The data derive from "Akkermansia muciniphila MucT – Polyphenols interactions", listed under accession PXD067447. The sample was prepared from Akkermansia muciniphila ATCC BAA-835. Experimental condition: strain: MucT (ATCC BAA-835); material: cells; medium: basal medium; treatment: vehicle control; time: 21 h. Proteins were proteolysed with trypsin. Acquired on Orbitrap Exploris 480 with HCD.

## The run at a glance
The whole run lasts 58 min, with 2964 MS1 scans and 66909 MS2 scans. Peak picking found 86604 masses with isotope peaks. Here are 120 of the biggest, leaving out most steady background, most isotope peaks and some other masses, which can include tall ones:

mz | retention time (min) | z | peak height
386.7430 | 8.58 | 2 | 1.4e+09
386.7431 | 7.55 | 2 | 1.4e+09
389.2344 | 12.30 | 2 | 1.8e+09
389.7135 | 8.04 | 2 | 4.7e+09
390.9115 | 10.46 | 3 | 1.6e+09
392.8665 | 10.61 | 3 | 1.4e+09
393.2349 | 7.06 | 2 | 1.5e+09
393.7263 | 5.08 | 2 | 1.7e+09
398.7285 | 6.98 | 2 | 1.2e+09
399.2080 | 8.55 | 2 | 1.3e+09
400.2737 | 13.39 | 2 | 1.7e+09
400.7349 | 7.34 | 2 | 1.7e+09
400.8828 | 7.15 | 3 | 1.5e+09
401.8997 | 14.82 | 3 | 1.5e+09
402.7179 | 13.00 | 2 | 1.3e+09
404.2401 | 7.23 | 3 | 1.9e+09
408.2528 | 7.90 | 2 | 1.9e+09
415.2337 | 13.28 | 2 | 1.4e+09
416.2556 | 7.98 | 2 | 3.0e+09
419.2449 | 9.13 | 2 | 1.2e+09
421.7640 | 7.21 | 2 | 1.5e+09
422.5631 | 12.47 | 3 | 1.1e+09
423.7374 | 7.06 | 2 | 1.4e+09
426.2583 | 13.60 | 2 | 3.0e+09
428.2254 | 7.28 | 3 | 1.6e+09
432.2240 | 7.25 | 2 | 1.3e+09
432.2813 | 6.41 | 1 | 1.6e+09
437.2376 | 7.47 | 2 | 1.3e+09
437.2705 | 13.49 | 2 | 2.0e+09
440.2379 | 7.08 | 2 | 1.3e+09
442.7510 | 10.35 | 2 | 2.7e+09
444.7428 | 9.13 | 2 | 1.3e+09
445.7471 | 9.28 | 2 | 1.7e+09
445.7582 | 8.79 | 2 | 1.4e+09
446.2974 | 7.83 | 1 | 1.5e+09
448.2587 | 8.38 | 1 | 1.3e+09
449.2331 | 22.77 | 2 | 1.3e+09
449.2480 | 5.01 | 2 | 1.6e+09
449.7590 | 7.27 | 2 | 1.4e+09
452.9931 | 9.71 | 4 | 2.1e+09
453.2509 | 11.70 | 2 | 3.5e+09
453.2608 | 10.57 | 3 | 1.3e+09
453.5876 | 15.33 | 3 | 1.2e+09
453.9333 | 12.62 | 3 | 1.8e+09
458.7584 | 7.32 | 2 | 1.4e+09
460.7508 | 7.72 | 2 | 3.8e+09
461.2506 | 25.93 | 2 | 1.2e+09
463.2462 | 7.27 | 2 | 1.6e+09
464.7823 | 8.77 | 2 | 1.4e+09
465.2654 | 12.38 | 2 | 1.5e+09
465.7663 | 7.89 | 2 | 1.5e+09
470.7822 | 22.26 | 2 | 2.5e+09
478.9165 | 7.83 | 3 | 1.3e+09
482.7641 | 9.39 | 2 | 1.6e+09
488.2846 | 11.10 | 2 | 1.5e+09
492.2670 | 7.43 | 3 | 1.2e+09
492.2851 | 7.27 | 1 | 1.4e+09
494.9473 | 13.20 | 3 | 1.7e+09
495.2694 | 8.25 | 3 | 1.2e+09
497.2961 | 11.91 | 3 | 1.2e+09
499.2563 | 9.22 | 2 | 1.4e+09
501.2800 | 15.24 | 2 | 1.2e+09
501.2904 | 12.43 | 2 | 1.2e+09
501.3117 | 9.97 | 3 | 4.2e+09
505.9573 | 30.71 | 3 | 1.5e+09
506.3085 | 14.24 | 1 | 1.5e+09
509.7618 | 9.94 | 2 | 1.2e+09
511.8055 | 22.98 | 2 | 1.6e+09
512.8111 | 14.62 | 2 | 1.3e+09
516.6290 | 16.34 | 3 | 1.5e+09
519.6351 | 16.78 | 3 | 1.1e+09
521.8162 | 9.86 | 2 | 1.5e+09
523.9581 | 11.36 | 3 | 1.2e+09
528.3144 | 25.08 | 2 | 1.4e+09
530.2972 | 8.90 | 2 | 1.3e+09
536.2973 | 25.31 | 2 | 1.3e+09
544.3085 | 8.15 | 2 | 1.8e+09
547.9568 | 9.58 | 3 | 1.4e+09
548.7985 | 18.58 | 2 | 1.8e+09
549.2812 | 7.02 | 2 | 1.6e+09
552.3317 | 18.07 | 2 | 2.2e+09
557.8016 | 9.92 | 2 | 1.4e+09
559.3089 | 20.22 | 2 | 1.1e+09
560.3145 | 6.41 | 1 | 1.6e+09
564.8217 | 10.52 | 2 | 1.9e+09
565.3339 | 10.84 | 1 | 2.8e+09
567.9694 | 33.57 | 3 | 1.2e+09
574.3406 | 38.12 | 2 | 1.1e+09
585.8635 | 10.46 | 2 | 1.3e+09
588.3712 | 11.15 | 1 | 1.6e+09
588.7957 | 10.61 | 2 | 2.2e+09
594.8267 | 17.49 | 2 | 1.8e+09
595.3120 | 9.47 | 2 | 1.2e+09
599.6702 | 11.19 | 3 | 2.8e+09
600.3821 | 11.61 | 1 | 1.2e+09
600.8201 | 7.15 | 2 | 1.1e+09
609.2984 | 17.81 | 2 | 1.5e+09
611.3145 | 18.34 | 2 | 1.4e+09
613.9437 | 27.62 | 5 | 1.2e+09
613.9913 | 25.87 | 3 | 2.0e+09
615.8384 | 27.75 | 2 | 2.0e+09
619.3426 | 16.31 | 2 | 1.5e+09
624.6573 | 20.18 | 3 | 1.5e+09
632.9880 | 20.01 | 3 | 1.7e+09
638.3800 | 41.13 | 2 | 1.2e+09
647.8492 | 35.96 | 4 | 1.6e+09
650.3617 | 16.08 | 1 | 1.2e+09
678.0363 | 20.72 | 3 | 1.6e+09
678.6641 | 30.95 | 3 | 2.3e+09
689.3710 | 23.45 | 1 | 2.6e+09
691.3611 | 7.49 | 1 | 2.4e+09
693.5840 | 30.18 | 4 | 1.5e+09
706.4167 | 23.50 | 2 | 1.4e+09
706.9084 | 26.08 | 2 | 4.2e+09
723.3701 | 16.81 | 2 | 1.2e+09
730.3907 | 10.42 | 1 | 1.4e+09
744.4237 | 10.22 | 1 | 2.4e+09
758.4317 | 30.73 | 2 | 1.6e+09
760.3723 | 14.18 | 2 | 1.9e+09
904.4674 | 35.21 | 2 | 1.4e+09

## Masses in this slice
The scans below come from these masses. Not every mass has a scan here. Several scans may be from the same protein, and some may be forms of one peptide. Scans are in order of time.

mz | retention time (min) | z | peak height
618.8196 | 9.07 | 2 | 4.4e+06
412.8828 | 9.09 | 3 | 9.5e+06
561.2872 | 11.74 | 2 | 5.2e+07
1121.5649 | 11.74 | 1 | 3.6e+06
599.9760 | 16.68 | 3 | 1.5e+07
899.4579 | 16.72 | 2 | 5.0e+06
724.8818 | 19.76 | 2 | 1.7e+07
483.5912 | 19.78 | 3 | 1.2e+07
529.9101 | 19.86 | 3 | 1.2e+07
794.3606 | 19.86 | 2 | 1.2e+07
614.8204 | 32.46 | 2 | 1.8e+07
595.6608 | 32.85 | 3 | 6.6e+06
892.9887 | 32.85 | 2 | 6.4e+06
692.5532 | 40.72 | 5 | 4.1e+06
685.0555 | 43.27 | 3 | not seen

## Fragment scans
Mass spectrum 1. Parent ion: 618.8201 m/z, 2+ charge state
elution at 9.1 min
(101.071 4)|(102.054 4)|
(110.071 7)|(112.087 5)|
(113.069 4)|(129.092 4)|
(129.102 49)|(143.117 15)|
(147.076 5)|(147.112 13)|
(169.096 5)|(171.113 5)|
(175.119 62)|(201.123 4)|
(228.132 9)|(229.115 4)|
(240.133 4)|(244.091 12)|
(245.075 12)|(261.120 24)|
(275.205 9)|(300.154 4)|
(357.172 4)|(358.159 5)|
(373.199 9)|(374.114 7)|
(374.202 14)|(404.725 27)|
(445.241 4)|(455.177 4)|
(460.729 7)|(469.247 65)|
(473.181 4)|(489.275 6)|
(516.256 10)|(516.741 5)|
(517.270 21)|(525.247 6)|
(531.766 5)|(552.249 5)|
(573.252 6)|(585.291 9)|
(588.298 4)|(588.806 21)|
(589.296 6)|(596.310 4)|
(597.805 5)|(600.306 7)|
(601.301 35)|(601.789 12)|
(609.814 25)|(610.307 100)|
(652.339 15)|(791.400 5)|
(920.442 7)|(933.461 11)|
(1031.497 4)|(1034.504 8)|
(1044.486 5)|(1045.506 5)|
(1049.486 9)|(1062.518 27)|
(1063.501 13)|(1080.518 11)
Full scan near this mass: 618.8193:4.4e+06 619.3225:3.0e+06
Interpreted peaks:
ion	m/z
y1 +R	175.119
y4 +GKE	489.275
y5 +Y	652.339
y6(2+) +R	404.725
y7(2+) +E	469.247
b2 +GL	171.113
b3 +E	300.154
b5 +ER	585.291
b8 +YGK	933.461
b9 +E	1062.518
b9(2+)	531.766
y6-NH3	791.400
y7-NH3	920.442
y7-NH3(2+)	460.729
y8-NH3	1049.486
y8-NH3(2+)	525.247
b9-NH3	1045.506
a2	143.117
prec-H2O(2+)	609.814
prec-NH3(2+)	610.307
Imm-E	102.054
Imm-R-NH3	112.087
Top hit: GLEERYGKER, probability 99%
Source protein: DNA polymerase III subunit alpha (Amuc_0374, B2UNA1)

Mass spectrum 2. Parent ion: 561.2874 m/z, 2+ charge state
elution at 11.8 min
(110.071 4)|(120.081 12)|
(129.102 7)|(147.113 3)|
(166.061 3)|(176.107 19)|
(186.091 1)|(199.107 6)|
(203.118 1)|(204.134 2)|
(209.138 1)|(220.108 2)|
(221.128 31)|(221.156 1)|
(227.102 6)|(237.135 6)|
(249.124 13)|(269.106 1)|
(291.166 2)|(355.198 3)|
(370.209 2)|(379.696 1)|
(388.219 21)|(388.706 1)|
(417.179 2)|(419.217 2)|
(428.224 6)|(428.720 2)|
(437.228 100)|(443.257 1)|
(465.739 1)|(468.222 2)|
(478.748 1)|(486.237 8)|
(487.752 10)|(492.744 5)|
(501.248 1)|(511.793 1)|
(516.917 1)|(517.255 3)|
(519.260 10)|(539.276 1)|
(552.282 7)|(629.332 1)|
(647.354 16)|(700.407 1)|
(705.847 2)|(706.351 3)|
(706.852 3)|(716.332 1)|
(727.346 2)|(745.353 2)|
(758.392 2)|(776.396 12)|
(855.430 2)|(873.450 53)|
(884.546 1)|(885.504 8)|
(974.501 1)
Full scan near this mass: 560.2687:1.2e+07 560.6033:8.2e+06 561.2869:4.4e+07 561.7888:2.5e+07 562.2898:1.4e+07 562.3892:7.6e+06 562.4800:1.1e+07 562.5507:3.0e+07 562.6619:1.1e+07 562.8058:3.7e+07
Interpreted peaks:
ion	m/z
y1 +K	147.113
y2 +G	204.134
y3 +S	291.166
y4 +P	388.219
y5 +M	519.260
y6 +K	647.354
y7 +E	776.396
y7(2+)	388.706
y8 +P	873.450
y8(2+)	437.228
y9 +T	974.501
y9(2+)	487.752
b2 +FT	249.124
y1-H2O	129.102
y4-H2O	370.209
y5-H2O	501.248
y7-H2O	758.392
y7-H2O(2+)	379.696
y8-H2O(2+)	428.224
y8-NH3(2+)	428.720
y9-H2O(2+)	478.748
a2	221.128
prec-H2O(2+)	552.282
internal TP	199.107
internal PE	227.102
internal PEK	355.198
internal PEKM	486.237
Imm-F	120.081
Top hit: FTPEKMPSGK, probability 99%
Source protein: DNA polymerase III subunit alpha (Amuc_0374, B2UNA1)

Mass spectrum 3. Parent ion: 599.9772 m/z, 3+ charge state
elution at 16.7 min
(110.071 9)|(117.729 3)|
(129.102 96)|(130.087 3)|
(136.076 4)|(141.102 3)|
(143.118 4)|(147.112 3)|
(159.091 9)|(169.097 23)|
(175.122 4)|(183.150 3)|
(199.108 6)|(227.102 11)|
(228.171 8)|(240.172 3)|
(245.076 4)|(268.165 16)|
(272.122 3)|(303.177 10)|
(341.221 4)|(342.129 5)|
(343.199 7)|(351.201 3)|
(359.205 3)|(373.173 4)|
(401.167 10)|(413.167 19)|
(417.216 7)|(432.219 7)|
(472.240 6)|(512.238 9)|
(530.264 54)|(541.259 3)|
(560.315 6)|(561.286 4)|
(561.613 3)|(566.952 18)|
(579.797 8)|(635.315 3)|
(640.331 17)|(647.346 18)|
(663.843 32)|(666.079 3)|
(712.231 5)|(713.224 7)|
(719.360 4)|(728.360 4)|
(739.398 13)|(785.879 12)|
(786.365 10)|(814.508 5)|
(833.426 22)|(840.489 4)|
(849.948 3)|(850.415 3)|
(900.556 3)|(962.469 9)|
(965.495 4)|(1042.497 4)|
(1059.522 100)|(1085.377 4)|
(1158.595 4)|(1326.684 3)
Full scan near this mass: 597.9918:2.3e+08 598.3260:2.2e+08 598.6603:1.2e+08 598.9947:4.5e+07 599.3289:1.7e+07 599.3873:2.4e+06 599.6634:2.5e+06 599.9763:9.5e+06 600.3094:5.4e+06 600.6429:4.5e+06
Interpreted peaks:
ion	m/z
y2 +QR	303.177
y3 +E	432.219
y4 +K	560.315
y5 +S	647.346
y6 +W	833.426
y6(2+)	417.216
y7 +E	962.469
y8 +P	1059.522
y8(2+)	530.264
y9 +V	1158.595
y9(2+)	579.797
y11 +PA	1326.684
y11(2+)	663.843
y12(2+) +E	728.360
y13(2+) +D	785.879
y14(3+) +K	566.952
b2 +VK	228.171
b3 +D	343.199
b4 +E	472.240
b6 +PA	640.331
b7 +V	739.398
b9 +PE	965.495
y8-NH3	1042.497
y12-H2O(2+)	719.360
internal PA-CO	141.102
internal PA	169.097
internal EP-CO	199.108
internal EP	227.102
internal DE	245.076
internal PAV	268.165
internal DEP	342.129
internal KDE	373.173
internal DEPA	413.167
Imm-W	159.091
Top hit: VKDEPAVPEWSKEQR, probability 99%
Source protein: DNA polymerase III subunit alpha (Amuc_0374, B2UNA1)

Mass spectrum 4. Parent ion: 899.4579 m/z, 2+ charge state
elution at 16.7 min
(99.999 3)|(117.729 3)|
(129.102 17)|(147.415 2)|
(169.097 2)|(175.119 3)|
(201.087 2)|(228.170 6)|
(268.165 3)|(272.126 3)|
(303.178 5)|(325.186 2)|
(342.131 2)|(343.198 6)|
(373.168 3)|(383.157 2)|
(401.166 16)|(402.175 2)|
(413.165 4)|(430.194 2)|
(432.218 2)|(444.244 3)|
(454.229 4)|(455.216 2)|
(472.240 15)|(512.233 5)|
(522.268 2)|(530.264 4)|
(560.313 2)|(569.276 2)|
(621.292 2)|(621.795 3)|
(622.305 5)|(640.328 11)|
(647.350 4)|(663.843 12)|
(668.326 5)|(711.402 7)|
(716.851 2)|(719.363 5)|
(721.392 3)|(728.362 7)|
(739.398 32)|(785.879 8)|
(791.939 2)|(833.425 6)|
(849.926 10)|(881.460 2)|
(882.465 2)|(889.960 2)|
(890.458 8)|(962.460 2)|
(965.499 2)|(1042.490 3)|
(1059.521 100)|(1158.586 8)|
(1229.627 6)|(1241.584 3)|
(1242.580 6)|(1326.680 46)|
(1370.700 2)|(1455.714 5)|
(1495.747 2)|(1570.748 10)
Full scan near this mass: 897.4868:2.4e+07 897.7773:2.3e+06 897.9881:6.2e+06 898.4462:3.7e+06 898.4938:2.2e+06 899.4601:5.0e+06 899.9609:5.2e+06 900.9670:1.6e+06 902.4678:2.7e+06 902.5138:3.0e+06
Same neutral mass as scan 3, at another charge and at about the same time. Recurring here: scan 3's y7, y8, y8(2+), y9, y11, y11(2+), y12(2+) and y13(2+).
Interpreted peaks:
ion	m/z
y1 +R	175.119
y2 +Q	303.178
y3 +E	432.218
y4 +K	560.313
y5 +S	647.350
y6 +W	833.425
y7 +E	962.460
y8 +P	1059.521
y8(2+)	530.264
y9 +V	1158.586
y10 +A	1229.627
y11 +P	1326.680
y11(2+)	663.843
y12 +E	1455.714
y12(2+)	728.362
y13 +D	1570.748
y13(2+)	785.879
y14(2+) +K	849.926
b2 +VK	228.170
b3 +D	343.198
b4 +E	472.240
b6 +PA	640.328
b7 +V	739.398
b9 +PE	965.499
b13	1495.747
y8-NH3	1042.490
y12-H2O(2+)	719.363
b3-H2O	325.186
b4-H2O	454.229
b4-NH3	455.216
b7-H2O	721.392
a4	444.244
a7	711.402
prec-H2O(2+)	890.458
internal PA	169.097
internal PAV	268.165
internal DEP	342.131
internal DEPA	413.165
Top hit: VKDEPAVPEWSKEQR, probability 99%
Source protein: DNA polymerase III subunit alpha (Amuc_0374, B2UNA1)

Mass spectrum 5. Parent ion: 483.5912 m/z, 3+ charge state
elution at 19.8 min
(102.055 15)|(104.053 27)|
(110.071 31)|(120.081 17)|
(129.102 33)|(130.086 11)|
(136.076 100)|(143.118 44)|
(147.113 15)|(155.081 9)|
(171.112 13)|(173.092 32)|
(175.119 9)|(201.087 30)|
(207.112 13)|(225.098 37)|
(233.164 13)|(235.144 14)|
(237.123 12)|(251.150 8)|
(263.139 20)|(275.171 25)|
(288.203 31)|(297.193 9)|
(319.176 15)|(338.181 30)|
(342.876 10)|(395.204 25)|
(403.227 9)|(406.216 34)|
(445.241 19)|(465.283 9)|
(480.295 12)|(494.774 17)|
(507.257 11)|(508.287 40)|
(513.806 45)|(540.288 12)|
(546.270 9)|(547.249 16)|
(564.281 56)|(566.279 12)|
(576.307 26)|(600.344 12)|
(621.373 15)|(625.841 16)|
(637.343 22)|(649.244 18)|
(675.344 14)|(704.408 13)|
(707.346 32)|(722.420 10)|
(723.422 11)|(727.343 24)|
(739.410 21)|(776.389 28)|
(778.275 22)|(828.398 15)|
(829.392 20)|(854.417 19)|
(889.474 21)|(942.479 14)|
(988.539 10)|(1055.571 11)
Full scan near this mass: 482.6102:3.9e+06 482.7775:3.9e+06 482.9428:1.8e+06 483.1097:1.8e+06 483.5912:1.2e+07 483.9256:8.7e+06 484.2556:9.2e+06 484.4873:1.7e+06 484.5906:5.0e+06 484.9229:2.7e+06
Interpreted peaks:
ion	m/z
y1 +K	147.113
y3 +GA	275.171
y4 +M	406.216
y5 +T	507.257
y6 +G	564.281
y7 +Y	727.343
y8 +T	828.398
b2 +AV	171.112
b4 +SH	395.204
b5 +I	508.287
b6 +I	621.373
b7 +T	722.420
y1-H2O	129.102
y1-NH3	130.086
y6-H2O	546.270
y6-NH3	547.249
b7-H2O	704.408
a2	143.118
a5	480.295
internal SHI	338.181
internal HIIT	465.283
Imm-M	104.053
Imm-H	110.071
Imm-Y	136.076
Top hit: AVSHIITYGTMGAK, probability 99%
Source protein: DNA polymerase III subunit alpha (Amuc_0374, B2UNA1)
Probable second peptide in the scan: AEVYVLTKEEGGR [z=3] - y1 175.119, b2 201.087, y6 675.344, y7 776.389, y8 889.474, y9 988.539

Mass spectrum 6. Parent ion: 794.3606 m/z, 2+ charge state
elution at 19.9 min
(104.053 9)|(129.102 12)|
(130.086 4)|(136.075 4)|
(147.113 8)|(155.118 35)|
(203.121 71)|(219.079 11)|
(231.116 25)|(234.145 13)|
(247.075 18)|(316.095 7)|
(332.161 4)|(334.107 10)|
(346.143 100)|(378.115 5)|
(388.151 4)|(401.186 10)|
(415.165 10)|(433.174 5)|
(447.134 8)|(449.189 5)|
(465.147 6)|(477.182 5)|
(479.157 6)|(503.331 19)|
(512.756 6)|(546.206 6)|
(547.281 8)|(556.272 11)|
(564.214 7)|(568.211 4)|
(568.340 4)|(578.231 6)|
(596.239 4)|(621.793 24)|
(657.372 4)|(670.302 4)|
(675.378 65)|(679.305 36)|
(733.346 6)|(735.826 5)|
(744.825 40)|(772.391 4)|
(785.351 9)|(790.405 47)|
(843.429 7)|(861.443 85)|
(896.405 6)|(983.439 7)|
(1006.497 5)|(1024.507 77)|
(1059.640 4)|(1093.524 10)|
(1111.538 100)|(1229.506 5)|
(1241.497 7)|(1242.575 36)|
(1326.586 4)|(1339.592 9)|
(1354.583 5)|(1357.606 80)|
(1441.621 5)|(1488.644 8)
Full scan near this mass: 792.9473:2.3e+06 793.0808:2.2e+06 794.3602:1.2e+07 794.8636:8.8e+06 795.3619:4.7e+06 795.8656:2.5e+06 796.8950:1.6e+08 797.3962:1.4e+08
Interpreted peaks:
ion	m/z
y1 +K	147.113
y2 +S	234.145
y4 +RI	503.331
y6 +GD	675.378
y7 +D	790.405
y8 +A	861.443
y9 +Y	1024.507
y9(2+)	512.756
y10 +S	1111.538
y10(2+)	556.272
y11 +M	1242.575
y11(2+)	621.793
y12 +D	1357.606
y12(2+)	679.305
y13 +M	1488.644
y13(2+)	744.825
b2 +VM	231.116
b3 +D	346.143
b4 +M	477.182
b5 +S	564.214
b11	1241.497
b12 +I	1354.583
b13 +S	1441.621
y1-H2O	129.102
y1-NH3	130.086
y6-H2O	657.372
y7-H2O	772.391
y8-H2O	843.429
y9-H2O	1006.497
y10-H2O	1093.524
y12-H2O	1339.592
y12-H2O(2+)	670.302
y13-H2O(2+)	735.826
b5-H2O	546.206
a2	203.121
a4	449.189
a12	1326.586
prec-H2O(2+)	785.351
internal MS	219.079
internal MD	247.075
internal DMS-H2O	316.095
internal DMS	334.107
internal MDM	378.115
internal MDMS	465.147
Imm-M	104.053
Imm-Y	136.075
Top hit: VMDMSYADGDRISK, probability 99%
Source protein: DNA polymerase III subunit alpha (Amuc_0374, B2UNA1)

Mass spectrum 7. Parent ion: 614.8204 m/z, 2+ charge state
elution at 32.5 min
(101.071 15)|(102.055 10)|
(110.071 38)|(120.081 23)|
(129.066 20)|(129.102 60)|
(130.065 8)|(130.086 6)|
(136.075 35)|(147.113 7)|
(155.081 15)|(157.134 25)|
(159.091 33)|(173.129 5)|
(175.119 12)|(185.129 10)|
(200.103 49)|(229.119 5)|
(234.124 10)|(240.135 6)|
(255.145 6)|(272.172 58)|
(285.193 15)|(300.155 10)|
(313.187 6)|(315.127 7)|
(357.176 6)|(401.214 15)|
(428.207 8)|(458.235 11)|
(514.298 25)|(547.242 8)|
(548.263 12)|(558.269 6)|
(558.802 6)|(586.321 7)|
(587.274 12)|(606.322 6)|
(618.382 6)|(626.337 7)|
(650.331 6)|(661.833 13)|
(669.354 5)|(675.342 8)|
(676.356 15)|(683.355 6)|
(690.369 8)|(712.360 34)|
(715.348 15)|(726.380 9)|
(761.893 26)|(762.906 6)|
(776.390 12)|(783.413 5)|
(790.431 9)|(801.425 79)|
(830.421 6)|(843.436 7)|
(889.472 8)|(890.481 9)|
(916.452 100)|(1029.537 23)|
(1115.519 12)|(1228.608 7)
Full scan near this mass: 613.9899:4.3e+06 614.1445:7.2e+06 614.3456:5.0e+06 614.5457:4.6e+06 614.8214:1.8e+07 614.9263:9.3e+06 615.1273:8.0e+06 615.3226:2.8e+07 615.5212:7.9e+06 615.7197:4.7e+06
Interpreted peaks:
ion	m/z
y1 +R	175.119
y2 +P	272.172
y3 +E	401.214
y4 +L	514.298
y6 +WT	801.425
y7 +D	916.452
y8 +L	1029.537
b2 +AG	129.066
b3 +A	200.103
b4 +L	313.187
y2-NH3	255.145
y6-H2O	783.413
a2	101.071
a4	285.193
internal AL-CO	157.134
internal AL	185.129
internal LD	229.119
internal ALD	300.155
internal GALD	357.176
Imm-E	102.055
Imm-W	159.091
Top hit: AGALDWTLEPR, probability 99%
Source protein: DNA polymerase III subunit alpha (Amuc_0374, B2UNA1)

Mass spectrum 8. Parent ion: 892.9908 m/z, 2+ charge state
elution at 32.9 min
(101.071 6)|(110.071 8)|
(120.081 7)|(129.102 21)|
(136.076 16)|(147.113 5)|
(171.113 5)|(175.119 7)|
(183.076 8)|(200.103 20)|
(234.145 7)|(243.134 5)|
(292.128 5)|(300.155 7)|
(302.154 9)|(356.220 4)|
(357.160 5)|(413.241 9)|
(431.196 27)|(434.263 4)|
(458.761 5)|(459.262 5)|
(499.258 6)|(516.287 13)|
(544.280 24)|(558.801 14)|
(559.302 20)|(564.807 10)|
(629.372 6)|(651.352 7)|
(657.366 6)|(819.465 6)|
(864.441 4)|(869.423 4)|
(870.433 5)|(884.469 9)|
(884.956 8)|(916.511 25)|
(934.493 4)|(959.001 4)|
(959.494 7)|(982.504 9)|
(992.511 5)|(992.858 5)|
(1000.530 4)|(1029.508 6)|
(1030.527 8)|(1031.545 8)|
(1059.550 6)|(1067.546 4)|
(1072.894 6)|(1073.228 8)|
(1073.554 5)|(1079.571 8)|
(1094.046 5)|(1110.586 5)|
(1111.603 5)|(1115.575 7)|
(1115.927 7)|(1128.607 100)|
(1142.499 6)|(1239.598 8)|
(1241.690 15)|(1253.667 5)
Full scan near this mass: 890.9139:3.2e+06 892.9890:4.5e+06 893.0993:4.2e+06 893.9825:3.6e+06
Interpreted peaks:
ion	m/z
y1 +K	147.113
y7	819.465
y8 +D	934.493
y9 +P	1031.545
y9(2+)	516.287
y10 +P	1128.607
y10(2+)	564.807
y11 +L	1241.690
b3 +MGI	302.154
b4 +E	431.196
b5 +I	544.280
b6 +L	657.366
y1-H2O	129.102
y10-H2O	1110.586
a6	629.372
prec-NH3(2+)	884.469
internal GIE	300.155
internal IEI	356.220
internal GIEI	413.241
Top hit: MGIEILPPDVNKSMLK, probability 99%
Source protein: DNA polymerase III subunit alpha (Amuc_0374, B2UNA1)

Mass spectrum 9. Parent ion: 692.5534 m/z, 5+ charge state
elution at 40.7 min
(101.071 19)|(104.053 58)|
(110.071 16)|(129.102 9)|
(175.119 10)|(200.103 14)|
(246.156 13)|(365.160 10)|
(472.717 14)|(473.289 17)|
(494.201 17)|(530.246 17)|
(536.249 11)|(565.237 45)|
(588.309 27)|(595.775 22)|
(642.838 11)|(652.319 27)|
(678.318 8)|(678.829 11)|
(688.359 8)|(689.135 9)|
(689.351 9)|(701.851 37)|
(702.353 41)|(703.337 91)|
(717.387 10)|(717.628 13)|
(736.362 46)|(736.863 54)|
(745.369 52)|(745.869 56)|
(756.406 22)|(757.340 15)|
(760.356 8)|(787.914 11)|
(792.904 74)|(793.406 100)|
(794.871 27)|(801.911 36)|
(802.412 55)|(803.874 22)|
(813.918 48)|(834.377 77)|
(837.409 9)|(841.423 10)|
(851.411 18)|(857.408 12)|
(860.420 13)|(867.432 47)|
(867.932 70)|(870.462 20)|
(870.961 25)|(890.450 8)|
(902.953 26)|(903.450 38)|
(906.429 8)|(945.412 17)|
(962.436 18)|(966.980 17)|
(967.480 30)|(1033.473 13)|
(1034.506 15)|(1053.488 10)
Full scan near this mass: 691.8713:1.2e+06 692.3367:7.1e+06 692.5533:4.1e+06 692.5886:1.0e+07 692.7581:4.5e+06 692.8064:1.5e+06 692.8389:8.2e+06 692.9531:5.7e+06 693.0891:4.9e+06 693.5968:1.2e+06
Interpreted peaks:
ion	m/z
y1 +R	175.119
y3 +CS	365.160
y4 +E	494.201
y5 +A	565.237
y6 +I	678.318
y8 +DL	906.429
y11(2+) +HIK	642.838
y14(2+) +GAV	756.406
y15(2+) +D	813.918
y16(2+) +L	870.462
b12(2+)	678.829
b13(2+) +Y	760.356
b14(2+) +S	803.874
b14(3+)	536.249
b15(2+) +L	860.420
b14-H2O(2+)	794.871
b15-H2O(2+)	851.411
prec-NH3(5+)	689.135
Imm-H	110.071
y16(2+)+i	870.961
Top hit: PGSFVHLHNHTEYSLLDGAVHIKDLIAECSR, probability 90%
Source protein: DNA polymerase III subunit alpha (Amuc_0374, B2UNA1)
Probable second peptide in the scan: GNRENWPGAAHLVSIMAQMDDNIAR [z=4] - y2 246.156, y5 588.309, y6 703.337, b6 757.340, y7 834.377, y8 962.436, y9 1033.473, b10 1053.488

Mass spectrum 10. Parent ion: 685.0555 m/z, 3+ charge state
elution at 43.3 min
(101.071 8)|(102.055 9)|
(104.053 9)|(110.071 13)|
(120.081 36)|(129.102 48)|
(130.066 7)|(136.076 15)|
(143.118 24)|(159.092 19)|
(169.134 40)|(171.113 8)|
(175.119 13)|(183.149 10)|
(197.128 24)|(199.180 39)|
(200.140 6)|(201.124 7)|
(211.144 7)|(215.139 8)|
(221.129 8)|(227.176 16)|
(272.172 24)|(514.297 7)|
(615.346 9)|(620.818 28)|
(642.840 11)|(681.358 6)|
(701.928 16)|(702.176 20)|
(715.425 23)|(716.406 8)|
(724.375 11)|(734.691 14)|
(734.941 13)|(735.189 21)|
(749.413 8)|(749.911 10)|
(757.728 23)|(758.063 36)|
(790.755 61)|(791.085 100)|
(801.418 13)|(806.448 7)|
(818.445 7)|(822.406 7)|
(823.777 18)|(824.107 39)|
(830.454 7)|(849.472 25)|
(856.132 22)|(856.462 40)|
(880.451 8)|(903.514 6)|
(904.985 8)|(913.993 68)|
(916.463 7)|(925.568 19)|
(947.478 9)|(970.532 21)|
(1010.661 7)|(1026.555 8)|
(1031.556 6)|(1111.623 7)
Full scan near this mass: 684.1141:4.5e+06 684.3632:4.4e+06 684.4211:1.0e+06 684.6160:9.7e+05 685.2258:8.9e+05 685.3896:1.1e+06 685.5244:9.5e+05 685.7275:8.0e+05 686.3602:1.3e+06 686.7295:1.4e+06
Against scan 7, the neutral mass is about 824.52 Da heavier. The peaks in common include scan 7's y1, y2 and y4.
Interpreted peaks:
ion	m/z
y1 +R	175.119
y2 +P	272.172
y4 +LE	514.297
y5 +T	615.346
y13(2+)	749.413
y15(2+) +SL	849.472
y16(2+) +E	913.993
y17(2+) +L	970.532
b2 +IL	227.176
y16-H2O(2+)	904.985
a2	199.180
Imm-E	102.055
Imm-W	159.092
y13(2+)+i	749.911
Top hit: ILESLIRAGALDWTLEPR, probability 99%
Source protein: DNA polymerase III subunit alpha (Amuc_0374, B2UNA1)

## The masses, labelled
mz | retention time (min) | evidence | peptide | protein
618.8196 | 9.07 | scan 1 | GLEERYGKER | DNA polymerase III subunit alpha (B2UNA1)
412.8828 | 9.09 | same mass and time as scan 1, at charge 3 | GLEERYGKER | DNA polymerase III subunit alpha (B2UNA1)
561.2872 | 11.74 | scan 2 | FTPEKMPSGK | DNA polymerase III subunit alpha (B2UNA1)
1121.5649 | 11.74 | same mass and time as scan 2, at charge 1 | FTPEKMPSGK | DNA polymerase III subunit alpha (B2UNA1)
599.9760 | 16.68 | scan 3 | VKDEPAVPEWSKEQR | DNA polymerase III subunit alpha (B2UNA1)
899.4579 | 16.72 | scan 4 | VKDEPAVPEWSKEQR | DNA polymerase III subunit alpha (B2UNA1)
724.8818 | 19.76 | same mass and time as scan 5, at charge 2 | AVSHIITYGTMGAK | DNA polymerase III subunit alpha (B2UNA1)
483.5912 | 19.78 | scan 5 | AVSHIITYGTMGAK | DNA polymerase III subunit alpha (B2UNA1)
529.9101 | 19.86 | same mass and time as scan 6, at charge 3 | VMDMSYADGDRISK | DNA polymerase III subunit alpha (B2UNA1)
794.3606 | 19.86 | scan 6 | VMDMSYADGDRISK | DNA polymerase III subunit alpha (B2UNA1)
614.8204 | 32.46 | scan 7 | AGALDWTLEPR | DNA polymerase III subunit alpha (B2UNA1)
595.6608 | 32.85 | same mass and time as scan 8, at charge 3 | MGIEILPPDVNKSMLK | DNA polymerase III subunit alpha (B2UNA1)
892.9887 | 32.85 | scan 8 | MGIEILPPDVNKSMLK | DNA polymerase III subunit alpha (B2UNA1)
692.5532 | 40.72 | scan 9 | PGSFVHLHNHTEYSLLDGAVHIKDLIAECSR | DNA polymerase III subunit alpha (B2UNA1)
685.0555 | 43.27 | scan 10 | ILESLIRAGALDWTLEPR | DNA polymerase III subunit alpha (B2UNA1)

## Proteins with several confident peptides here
- Scans 1, 2, 3, 4, 5, 6, 7, 8, 9 and 10: 9 peptides of DNA polymerase III subunit alpha (Amuc_0374, B2UNA1). These scans cover residues 2-32, 327-336, 448-461, 470-483, 820-845, 895-912 and 950-964 of its 1174 residues.